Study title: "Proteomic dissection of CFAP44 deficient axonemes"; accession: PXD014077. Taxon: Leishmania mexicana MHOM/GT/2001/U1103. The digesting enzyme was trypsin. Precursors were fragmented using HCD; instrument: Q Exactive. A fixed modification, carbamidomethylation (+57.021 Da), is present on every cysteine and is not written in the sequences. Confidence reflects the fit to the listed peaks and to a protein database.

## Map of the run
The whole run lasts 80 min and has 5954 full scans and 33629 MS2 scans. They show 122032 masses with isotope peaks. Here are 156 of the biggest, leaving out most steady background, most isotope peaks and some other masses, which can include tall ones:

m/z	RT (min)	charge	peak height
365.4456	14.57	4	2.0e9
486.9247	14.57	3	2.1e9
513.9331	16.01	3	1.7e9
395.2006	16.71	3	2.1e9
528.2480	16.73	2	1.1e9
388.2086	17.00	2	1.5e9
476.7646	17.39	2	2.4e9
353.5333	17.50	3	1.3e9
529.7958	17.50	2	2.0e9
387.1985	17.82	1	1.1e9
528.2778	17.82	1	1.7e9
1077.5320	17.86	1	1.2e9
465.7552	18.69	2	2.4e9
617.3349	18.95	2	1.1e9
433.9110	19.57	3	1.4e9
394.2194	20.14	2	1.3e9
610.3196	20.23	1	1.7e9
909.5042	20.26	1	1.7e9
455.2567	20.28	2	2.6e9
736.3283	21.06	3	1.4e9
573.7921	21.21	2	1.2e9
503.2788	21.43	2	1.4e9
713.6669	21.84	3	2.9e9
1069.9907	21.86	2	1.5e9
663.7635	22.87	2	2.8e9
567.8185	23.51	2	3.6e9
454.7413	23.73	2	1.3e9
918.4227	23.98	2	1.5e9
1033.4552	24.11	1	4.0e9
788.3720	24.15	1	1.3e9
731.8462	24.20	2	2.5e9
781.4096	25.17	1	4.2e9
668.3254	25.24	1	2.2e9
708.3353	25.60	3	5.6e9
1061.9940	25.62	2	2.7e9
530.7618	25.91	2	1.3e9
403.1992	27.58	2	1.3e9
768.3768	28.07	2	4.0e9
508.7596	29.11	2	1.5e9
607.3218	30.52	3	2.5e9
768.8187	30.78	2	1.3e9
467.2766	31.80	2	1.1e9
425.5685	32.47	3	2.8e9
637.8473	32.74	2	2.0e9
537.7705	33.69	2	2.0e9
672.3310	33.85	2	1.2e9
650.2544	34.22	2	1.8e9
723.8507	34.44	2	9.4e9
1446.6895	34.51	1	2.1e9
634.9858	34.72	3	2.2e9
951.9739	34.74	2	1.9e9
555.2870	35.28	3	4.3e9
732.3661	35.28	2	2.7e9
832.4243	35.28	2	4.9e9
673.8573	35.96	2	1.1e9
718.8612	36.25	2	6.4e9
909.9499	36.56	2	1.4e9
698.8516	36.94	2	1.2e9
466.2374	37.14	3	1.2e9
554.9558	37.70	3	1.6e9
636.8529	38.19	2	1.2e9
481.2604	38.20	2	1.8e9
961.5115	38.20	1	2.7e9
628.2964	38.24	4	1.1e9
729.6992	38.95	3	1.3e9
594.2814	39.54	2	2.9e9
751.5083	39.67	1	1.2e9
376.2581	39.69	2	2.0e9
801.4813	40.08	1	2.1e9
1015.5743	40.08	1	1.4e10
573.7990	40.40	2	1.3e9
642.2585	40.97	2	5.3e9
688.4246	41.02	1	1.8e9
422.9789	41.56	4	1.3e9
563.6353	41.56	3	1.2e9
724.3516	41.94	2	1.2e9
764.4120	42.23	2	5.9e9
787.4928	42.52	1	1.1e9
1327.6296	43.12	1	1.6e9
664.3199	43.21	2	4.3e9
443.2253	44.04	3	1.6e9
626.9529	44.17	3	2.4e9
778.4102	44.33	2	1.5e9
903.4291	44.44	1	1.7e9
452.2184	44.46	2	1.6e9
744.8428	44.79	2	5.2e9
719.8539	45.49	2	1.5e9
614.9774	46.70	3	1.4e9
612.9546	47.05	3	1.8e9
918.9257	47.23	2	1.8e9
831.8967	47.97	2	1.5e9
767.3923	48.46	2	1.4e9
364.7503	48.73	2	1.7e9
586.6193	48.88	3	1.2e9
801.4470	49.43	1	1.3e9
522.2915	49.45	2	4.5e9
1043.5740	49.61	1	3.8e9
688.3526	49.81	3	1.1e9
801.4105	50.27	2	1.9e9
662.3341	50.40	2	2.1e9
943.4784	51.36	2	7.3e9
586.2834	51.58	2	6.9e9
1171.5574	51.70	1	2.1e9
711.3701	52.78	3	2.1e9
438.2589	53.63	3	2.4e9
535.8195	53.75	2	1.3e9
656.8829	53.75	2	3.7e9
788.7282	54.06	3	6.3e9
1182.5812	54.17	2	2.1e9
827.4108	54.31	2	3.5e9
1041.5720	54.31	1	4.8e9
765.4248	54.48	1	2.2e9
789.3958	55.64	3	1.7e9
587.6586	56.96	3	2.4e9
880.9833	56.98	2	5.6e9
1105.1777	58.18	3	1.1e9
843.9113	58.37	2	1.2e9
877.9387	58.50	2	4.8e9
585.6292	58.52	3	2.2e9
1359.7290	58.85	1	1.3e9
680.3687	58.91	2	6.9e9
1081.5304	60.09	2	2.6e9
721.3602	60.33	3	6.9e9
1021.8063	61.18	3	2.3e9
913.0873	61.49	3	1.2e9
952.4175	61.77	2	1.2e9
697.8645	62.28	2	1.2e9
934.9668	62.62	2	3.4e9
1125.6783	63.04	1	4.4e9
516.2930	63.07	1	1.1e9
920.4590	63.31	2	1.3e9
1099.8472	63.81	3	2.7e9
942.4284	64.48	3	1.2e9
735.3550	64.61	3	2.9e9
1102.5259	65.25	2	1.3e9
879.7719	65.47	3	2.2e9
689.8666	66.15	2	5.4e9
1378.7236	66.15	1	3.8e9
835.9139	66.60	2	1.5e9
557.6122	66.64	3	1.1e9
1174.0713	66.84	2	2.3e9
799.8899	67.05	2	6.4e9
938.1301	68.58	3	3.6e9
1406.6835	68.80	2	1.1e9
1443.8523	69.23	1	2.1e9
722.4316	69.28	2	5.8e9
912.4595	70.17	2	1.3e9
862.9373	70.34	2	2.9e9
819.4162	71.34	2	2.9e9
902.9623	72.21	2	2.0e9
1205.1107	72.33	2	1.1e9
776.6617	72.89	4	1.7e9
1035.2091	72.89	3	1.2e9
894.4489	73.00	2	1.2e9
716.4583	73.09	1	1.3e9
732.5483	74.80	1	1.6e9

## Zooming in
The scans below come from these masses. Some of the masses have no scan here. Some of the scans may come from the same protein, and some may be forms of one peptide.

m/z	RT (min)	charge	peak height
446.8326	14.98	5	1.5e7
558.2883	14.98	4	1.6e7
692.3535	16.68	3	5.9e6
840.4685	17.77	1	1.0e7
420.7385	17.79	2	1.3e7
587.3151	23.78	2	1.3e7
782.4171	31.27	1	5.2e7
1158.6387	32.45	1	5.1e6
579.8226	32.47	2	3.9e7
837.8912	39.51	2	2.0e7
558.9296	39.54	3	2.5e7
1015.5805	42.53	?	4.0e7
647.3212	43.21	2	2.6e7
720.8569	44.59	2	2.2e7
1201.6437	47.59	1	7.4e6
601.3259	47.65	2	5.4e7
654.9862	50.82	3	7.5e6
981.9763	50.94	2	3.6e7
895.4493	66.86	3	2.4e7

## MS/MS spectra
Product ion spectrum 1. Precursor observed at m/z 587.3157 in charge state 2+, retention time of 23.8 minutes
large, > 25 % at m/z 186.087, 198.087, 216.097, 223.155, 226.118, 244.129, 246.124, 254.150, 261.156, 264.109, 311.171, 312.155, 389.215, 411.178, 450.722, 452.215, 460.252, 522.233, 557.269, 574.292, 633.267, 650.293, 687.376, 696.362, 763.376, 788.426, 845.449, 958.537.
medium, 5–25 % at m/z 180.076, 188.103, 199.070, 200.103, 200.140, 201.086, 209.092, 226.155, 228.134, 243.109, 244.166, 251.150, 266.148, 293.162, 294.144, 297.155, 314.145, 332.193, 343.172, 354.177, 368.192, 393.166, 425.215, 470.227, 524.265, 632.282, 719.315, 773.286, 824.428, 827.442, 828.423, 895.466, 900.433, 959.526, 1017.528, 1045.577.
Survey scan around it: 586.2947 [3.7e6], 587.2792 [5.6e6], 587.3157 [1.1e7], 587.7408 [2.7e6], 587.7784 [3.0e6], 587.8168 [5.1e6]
Putative IDs:
1. QSLGTINAGANK - 99%
Marked peaks:
186.087 NA internal
188.103 a2
198.087 b2-H2O
199.070 b2-NH3
200.103 AGA internal
200.140 IN-CO internal
216.097 b2
228.134 IN internal
243.109 NAG internal
244.129 y2-NH3
261.156 y2
311.171 b3-H2O
312.155 b3-NH3
314.145 NAGA internal
332.193 y3
368.192 b4-H2O
389.215 y4
460.252 y5
470.227 b5-NH3
557.269 y6-NH3
574.292 y6
687.376 y7
696.362 b7-H2O
788.426 y8
824.428 b9-H2O
827.442 y9-H2O
828.423 y9-NH3
845.449 y9
895.466 b10-H2O
958.537 y10

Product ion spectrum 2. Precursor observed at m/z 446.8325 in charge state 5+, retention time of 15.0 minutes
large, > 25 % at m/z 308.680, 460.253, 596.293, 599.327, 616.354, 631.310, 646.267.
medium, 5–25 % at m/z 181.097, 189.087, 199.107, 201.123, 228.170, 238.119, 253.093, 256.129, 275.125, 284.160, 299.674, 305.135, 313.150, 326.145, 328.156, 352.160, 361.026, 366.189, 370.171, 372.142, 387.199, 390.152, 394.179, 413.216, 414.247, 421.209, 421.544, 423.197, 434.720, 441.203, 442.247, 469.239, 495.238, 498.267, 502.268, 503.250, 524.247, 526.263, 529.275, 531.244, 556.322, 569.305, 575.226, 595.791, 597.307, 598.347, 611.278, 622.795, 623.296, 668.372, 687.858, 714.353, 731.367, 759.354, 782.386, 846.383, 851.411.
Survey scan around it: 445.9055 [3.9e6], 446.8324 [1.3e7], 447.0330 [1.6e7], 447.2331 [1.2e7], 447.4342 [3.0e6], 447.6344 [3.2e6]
Putative IDs:
1. VKPTGGGATSIAGQHHDPTSRR - 90%
Marked peaks:
181.097 PT-H2O internal
189.087 TS internal
199.107 PT internal
201.123 SI internal
228.170 b2
238.119 PTG-H2O internal
253.093 HD internal
256.129 PTG internal
275.125 HH internal
299.674 y5-H2O++
308.680 y5++
313.150 PTGG internal
366.189 y6++
370.171 PTGGG internal
390.152 HHD internal
421.209 y11+++
421.544 y11+++ M+1
434.720 y7++
502.268 y4-NH3
503.250 y8++
595.791 y10++
596.293 y10++ M+1
598.347 y5-H2O
599.327 y5-NH3
616.354 y5
622.795 y11-NH3++
623.296 y11-NH3++ M+1
631.310 y11++
668.372 b8
687.858 y12++
714.353 y6-NH3
851.411 y7-NH3

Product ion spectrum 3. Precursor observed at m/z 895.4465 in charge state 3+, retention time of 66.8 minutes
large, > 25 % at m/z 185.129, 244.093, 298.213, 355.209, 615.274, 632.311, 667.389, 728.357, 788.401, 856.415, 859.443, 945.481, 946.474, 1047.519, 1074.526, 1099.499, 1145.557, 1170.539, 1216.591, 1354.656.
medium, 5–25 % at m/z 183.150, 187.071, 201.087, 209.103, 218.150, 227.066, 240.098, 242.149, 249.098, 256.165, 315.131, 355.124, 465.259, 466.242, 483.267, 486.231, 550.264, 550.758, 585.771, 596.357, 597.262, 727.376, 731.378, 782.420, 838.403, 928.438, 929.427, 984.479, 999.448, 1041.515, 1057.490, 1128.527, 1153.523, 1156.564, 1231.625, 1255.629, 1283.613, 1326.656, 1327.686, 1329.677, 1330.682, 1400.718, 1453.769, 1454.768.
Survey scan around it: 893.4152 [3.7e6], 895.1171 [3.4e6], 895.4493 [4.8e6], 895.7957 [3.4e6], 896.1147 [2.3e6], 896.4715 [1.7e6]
Putative IDs:
1. ERAEELQQDAIALAAEYDALQHAK at M+1 - 99%
Marked peaks:
185.129 AI internal
187.071 DA internal
201.087 AE internal
209.103 HA internal
218.150 y2
242.149 LQ internal
244.093 QD internal
256.165 AIA internal
298.213 IAL internal
315.131 QDA internal
355.209 y3
465.259 y4-H2O
466.242 y4-NH3
483.267 y4
486.231 b4
585.771 b10++
596.357 y5
597.262 b5-H2O
615.274 b5
667.389 y6
728.357 b6
782.420 y7
838.403 b7-H2O
856.415 b7
945.481 y8
984.479 b8
1057.490 y9-NH3
1074.526 y9
1099.499 b9
1128.527 y10-NH3
1145.557 y10
1153.523 b10-NH3
1156.564 b21-NH3++
1170.539 b10
1216.591 y11
1255.629 a11
1283.613 b11
1326.656 a12
1329.677 y12
1330.682 y12 M+1
1354.656 b12
1400.718 y13

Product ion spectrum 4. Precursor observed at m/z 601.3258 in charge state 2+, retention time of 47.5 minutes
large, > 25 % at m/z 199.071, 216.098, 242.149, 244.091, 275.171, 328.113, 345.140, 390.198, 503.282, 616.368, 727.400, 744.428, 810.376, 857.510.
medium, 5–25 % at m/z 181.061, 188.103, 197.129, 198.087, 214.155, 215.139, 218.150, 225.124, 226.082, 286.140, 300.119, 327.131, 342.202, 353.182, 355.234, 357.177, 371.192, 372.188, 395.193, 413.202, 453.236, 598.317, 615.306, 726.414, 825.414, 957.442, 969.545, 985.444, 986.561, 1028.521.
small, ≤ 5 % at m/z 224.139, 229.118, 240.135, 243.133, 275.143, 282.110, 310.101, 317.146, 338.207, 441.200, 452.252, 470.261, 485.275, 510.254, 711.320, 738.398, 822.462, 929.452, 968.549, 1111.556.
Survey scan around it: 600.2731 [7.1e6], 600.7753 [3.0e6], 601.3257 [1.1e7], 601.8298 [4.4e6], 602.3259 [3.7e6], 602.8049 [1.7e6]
Putative IDs:
1. TNELQLLDGAK - 99%
Marked peaks:
188.103 a2
198.087 b2-H2O
199.071 b2-NH3
214.155 LQ-CO internal
215.139 EL-CO internal
216.098 b2
218.150 y2
225.124 EL-H2O internal
226.082 NE-H2O internal
229.118 LD internal
242.149 LQ internal
243.133 EL internal
244.091 NE internal
275.171 y3
286.140 LDG internal
317.146 a3
327.131 b3-H2O
328.113 b3-NH3
342.202 LLD internal
345.140 b3
353.182 ELQ-H2O internal
355.234 LQL internal
357.177 NEL internal
371.192 ELQ internal
372.188 y4-H2O
390.198 y4
441.200 b4-NH3
470.261 QLLD internal
485.275 y5-H2O
503.282 y5
616.368 y6
726.414 y7-H2O
727.400 y7-NH3
744.428 y7
857.510 y8
968.549 y9-H2O

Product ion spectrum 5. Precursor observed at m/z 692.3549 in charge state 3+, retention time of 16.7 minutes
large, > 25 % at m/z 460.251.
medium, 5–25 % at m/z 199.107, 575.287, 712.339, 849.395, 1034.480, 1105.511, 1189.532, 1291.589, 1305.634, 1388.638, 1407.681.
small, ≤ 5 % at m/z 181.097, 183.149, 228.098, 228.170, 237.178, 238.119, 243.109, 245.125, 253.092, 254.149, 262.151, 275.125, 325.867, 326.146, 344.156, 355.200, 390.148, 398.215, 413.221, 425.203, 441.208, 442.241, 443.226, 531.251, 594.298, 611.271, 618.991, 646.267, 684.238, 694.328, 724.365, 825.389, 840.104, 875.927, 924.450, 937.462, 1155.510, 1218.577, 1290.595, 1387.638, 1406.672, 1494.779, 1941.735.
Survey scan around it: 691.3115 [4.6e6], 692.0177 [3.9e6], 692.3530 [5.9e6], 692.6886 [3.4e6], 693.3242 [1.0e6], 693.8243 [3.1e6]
Putative IDs:
1. VKPTGGGATSIAGQHHDPTSR at M+1 - 99%
Marked peaks:
181.097 PT-H2O internal
199.107 PT internal
228.170 b2
243.109 GGGA internal
245.125 y2-NH3
253.092 HD internal
262.151 y2
275.125 HH internal
425.203 y7++
441.208 PTGGGA internal
442.241 y4-H2O
443.226 y4-NH3
460.251 y4
575.287 y5
694.328 y6-H2O
712.339 y6
849.395 y7
1034.480 y9
1105.511 y10
1218.577 y11
1305.634 y12
1406.672 y13
1407.681 y13 M+1

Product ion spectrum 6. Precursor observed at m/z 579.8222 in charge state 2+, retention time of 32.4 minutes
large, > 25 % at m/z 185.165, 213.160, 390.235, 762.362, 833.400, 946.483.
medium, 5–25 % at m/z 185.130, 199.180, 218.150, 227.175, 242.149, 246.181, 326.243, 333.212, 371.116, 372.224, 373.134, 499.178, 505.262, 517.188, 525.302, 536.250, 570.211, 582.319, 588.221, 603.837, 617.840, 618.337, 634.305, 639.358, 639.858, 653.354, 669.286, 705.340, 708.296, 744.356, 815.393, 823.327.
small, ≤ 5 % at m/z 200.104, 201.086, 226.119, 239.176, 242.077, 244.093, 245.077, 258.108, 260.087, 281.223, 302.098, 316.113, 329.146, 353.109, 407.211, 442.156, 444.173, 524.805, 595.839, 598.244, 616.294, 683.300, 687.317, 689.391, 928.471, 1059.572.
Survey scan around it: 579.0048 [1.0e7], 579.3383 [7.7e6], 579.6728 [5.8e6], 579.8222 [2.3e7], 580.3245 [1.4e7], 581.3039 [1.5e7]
Putative IDs:
1. VLIAGAEDGSVK - 99%
Marked peaks:
185.130 IA internal
185.165 a2
199.180 LI-CO internal
200.104 AGA internal
201.086 AE internal
213.160 b2
227.175 LI internal
242.077 DGS-H2O internal
242.149 IAG internal
245.077 ED internal
246.181 y2
258.108 GAE internal
260.087 DGS internal
302.098 EDG internal
316.113 AED internal
326.243 b3
329.146 AGAE internal
333.212 y3
372.224 y4-H2O
373.134 GAED internal
390.235 y4
505.262 y5
616.294 y6-H2O
634.305 y6
705.340 y7
744.356 y8-H2O
762.362 y8
815.393 y9-H2O
833.400 y9
928.471 y10-H2O
946.483 y10
1059.572 y11

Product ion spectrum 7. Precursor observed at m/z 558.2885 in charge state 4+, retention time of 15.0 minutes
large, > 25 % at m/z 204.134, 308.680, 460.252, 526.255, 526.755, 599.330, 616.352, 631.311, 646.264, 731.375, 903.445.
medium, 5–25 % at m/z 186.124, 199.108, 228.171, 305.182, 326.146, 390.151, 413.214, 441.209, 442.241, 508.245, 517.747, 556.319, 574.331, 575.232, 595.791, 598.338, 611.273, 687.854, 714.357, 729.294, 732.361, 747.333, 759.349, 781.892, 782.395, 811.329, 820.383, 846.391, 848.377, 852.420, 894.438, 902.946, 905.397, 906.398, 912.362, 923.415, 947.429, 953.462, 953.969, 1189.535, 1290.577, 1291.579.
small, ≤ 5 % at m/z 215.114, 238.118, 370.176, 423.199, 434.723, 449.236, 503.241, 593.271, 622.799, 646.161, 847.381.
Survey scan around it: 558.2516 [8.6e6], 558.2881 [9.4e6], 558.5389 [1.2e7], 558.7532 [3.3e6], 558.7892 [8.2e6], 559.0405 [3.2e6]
The same neutral mass as scan 2, in a different charge state and at about the same time. Recurring here: scan 2's b2, y5, y5++, y7++, y10++, y11++ and y12++.
Putative IDs:
1. VKPTGGGATSIAGQHHDPTSRR - 90%
Marked peaks:
228.171 b2
308.680 y5++
390.151 HHD internal
434.723 y7++
441.209 PTGGGA internal
442.241 PTSR internal
595.791 y10++
598.338 y5-H2O
599.330 y5-NH3
616.352 y5
622.799 y11-NH3++
631.311 y11++
687.854 y12++
714.357 y6-NH3
731.375 y6
781.892 y14++
782.395 y14++ M+1
894.438 y18-NH3++
902.946 y18++
903.445 y18++ M+1
953.462 y19++
953.969 y19++ M+1

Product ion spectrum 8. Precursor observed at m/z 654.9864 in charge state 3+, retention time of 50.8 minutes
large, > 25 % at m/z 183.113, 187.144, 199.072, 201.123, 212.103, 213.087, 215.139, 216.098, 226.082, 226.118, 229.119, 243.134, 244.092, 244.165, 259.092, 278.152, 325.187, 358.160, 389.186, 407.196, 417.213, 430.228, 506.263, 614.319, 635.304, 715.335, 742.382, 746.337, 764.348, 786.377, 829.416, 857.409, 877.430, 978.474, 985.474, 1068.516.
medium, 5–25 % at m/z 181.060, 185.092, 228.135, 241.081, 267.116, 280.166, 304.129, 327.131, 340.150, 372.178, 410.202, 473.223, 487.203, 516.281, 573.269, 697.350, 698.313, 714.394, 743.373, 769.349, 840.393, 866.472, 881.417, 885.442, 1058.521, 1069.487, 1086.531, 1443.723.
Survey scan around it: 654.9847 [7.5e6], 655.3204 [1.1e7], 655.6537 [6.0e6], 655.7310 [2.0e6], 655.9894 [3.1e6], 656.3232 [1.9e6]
Putative IDs:
1. NETVRDAAQTLEEVEMK - 99%
Marked peaks:
183.113 TV-H2O internal
187.144 TL-CO internal
201.123 TV internal
215.139 TL internal
216.098 a2
226.082 b2-H2O
229.119 EV internal
241.081 EE-H2O internal
243.134 LE internal
244.092 b2
259.092 EE internal
278.152 y2
327.131 b3-H2O
340.150 EEV-H2O internal
358.160 EEV internal
372.178 LEE internal
389.186 y3-H2O
407.196 y3
473.223 TLEE internal
487.203 EEVE internal
506.263 y4
635.304 y5
698.313 b6-NH3
715.335 b6
746.337 y6-H2O
764.348 y6
769.349 b7-NH3
786.377 b7
829.416 a8
857.409 b8
877.430 y7
978.474 y8
985.474 b9
1069.487 b10-NH3

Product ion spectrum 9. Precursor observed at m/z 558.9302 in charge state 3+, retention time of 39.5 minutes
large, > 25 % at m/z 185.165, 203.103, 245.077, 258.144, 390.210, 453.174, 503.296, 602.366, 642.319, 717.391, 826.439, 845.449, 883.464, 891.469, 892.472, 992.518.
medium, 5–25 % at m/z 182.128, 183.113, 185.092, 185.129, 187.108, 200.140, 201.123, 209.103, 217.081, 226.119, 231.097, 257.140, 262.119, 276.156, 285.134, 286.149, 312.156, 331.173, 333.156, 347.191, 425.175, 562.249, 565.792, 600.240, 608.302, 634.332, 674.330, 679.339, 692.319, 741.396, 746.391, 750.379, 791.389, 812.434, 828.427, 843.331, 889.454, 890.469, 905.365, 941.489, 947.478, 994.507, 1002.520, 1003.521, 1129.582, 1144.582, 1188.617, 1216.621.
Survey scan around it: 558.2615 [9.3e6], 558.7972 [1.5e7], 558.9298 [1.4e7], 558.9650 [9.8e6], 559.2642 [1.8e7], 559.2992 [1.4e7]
Putative IDs:
1. TEDEAHFQDVLSQR - 99%
Marked peaks:
203.103 a2
231.097 b2
286.149 y2-NH3
390.210 y3
453.174 DEAH internal
503.296 y4
602.366 y5
717.391 y6
828.427 y7-NH3
845.449 y7
992.518 y8
1129.582 y9

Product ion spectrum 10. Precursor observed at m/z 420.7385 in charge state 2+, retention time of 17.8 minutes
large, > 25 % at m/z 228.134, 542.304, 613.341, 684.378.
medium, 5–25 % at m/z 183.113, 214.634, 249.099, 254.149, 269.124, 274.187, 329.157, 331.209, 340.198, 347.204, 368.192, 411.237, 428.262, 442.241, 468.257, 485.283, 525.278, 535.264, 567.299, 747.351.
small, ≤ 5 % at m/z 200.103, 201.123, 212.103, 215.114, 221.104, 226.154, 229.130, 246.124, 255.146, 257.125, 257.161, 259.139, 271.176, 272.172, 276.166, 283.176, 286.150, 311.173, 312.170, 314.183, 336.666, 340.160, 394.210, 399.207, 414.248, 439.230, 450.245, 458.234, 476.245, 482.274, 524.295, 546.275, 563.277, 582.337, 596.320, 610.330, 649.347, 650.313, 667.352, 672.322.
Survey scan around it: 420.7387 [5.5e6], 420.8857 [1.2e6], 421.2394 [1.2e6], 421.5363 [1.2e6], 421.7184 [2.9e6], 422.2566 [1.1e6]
Putative IDs:
1. GVAAGGPGVR - 99%
Marked peaks:
200.103 AAG internal
212.103 GGP internal
228.134 b3
254.149 PGV internal
257.125 AAGG internal
257.161 y2-NH3
269.124 GGPG internal
274.187 y2
311.173 GPGV internal
314.183 y3-NH3
331.209 y3
411.237 y4-NH3
428.262 y4
468.257 y5-NH3
485.283 y5
525.278 y6-NH3
542.304 y6
596.320 y7-NH3
613.341 y7
667.352 y8-NH3
684.378 y8

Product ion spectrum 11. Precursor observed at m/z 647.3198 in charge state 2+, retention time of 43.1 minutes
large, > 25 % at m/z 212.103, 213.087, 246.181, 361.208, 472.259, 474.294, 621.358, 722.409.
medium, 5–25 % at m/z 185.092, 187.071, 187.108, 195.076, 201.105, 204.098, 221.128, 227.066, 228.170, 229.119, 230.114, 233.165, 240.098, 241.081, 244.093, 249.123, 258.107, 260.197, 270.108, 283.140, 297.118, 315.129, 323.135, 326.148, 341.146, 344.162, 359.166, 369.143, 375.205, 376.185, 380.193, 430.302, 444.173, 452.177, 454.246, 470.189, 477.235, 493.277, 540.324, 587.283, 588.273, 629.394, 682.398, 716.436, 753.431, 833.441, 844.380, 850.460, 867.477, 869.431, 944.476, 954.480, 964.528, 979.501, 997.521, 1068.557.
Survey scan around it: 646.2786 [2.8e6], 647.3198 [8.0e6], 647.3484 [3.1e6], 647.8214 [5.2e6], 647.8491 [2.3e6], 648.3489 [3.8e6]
Putative IDs:
1. ADQEQTFLDVK - 99%
Marked peaks:
187.071 b2
228.170 y2-H2O
246.181 y2
297.118 b3-H2O
315.129 b3
361.208 y3
376.185 FLD internal
444.173 b4
474.294 y4
477.235 TFLD internal
621.358 y5
722.409 y6
833.441 y7-NH3
850.460 y7
979.501 y8

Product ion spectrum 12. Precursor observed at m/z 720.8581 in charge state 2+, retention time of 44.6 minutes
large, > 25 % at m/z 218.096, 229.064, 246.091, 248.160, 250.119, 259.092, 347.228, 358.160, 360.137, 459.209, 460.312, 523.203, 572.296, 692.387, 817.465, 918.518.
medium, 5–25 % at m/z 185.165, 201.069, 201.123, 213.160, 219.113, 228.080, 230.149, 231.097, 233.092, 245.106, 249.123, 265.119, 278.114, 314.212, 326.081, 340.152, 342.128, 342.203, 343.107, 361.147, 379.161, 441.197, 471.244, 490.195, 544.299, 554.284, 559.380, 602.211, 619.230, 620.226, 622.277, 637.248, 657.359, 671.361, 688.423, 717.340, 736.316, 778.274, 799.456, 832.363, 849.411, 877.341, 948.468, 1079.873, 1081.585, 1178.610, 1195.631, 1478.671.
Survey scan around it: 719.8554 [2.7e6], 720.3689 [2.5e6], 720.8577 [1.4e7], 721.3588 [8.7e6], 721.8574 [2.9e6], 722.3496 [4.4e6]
Putative IDs:
1. NMNYTEEVLVTK - 99%
Marked peaks:
185.165 VL-CO internal
201.123 VT internal
213.160 VL internal
218.096 a2
228.080 b2-H2O
229.064 b2-NH3
230.149 y2-H2O
231.097 TE internal
246.091 b2
248.160 y2
250.119 NY-CO internal
259.092 EE internal
265.119 YT internal
278.114 NY internal
340.152 EEV-H2O internal
342.128 b3-H2O
342.203 EVL internal
343.107 b3-NH3
347.228 y3
358.160 EEV internal
360.137 b3
379.161 NYT internal
459.209 TEEV internal
460.312 y4
471.244 EEVL internal
523.203 b4
559.380 y5
688.423 y6
799.456 y7-H2O
817.465 y7
918.518 y8
1081.585 y9
1195.631 y10

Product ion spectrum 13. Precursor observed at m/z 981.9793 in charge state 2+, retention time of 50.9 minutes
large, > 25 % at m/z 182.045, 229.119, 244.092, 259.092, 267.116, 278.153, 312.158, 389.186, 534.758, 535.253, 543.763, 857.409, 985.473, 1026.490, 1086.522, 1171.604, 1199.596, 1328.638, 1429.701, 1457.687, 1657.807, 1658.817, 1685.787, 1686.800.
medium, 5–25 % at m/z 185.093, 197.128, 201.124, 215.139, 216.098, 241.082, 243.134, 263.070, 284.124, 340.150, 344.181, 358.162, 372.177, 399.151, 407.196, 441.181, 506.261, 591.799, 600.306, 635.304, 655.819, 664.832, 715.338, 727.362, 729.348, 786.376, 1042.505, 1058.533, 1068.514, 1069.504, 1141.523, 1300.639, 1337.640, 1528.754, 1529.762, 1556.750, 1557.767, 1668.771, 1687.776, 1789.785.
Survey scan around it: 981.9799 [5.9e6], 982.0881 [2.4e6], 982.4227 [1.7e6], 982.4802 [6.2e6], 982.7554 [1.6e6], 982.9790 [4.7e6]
Same neutral mass as scan 8, at another charge and at about the same time. Shared peaks include scan 8's b6, b7, b8, b9, y2, y3, y4 and y5.
Putative IDs:
1. NETVRDAAQTLEEVEMK - 99%
Marked peaks:
197.128 TL-H2O internal
201.124 TV internal
215.139 TL internal
216.098 a2
229.119 EV internal
241.082 EE-H2O internal
243.134 LE internal
244.092 b2
259.092 EE internal
278.153 y2
340.150 EEV-H2O internal
344.181 TLE internal
358.162 EEV internal
372.177 LEE internal
389.186 y3-H2O
407.196 y3
506.261 y4
534.758 b10-H2O++
535.253 b10-NH3++
543.763 b10++
591.799 b11-NH3++
600.306 b5
635.304 y5
655.819 b12-H2O++
664.832 b12++
715.338 b6
729.348 b13++
786.376 b7
857.409 b8
985.473 b9
1068.514 b10-H2O
1069.504 b10-NH3
1086.522 b10
1171.604 a11
1199.596 b11
1328.638 b12
1429.701 a13
1457.687 b13
1528.754 a14
1529.762 a14 M+1
1556.750 b14
1657.807 a15
1658.817 a15 M+1
1668.771 b15-NH3
1685.787 b15
1686.800 b15 M+1

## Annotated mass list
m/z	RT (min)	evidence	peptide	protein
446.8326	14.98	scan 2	VKPTGGGATSIAGQHHDPTSRR	Uncharacterized protein (E9AZC3)
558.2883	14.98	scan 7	VKPTGGGATSIAGQHHDPTSRR	Uncharacterized protein (E9AZC3)
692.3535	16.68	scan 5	VKPTGGGATSIAGQHHDPTSR at M+1	Uncharacterized protein (E9AZC3)
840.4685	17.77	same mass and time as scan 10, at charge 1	GVAAGGPGVR	Uncharacterized protein (E9AZC3)
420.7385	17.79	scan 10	GVAAGGPGVR	Uncharacterized protein (E9AZC3)
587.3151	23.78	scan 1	QSLGTINAGANK	Uncharacterized protein (E9AZC3)
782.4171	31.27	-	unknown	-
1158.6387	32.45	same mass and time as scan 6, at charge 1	VLIAGAEDGSVK	Uncharacterized protein (E9AZC3)
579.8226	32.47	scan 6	VLIAGAEDGSVK	Uncharacterized protein (E9AZC3)
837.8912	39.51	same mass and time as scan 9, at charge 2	TEDEAHFQDVLSQR	Uncharacterized protein (E9AZC3)
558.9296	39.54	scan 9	TEDEAHFQDVLSQR	Uncharacterized protein (E9AZC3)
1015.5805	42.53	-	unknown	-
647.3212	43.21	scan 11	ADQEQTFLDVK	Uncharacterized protein (E9AZC3)
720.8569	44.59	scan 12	NMNYTEEVLVTK	Uncharacterized protein (E9AZC3)
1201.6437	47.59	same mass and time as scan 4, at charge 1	TNELQLLDGAK	Uncharacterized protein (E9AZC3)
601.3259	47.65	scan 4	TNELQLLDGAK	Uncharacterized protein (E9AZC3)
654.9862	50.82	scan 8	NETVRDAAQTLEEVEMK	Uncharacterized protein (E9AZC3)
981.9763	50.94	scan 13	NETVRDAAQTLEEVEMK	Uncharacterized protein (E9AZC3)
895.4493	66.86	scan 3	ERAEELQQDAIALAAEYDALQHAK at M+1	Uncharacterized protein (E9AZC3)

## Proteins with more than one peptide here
- Scans 1, 2, 3, 4, 5, 6, 7, 8, 9, 10, 11, 12 and 13: 11 peptides of Uncharacterized protein (LMXM_27_2170, E9AZC3). These scans cover residues 809-830, 876-887, 942-975, 1016-1067, 1109-1122 and 1198-1208 of its 1605 residues.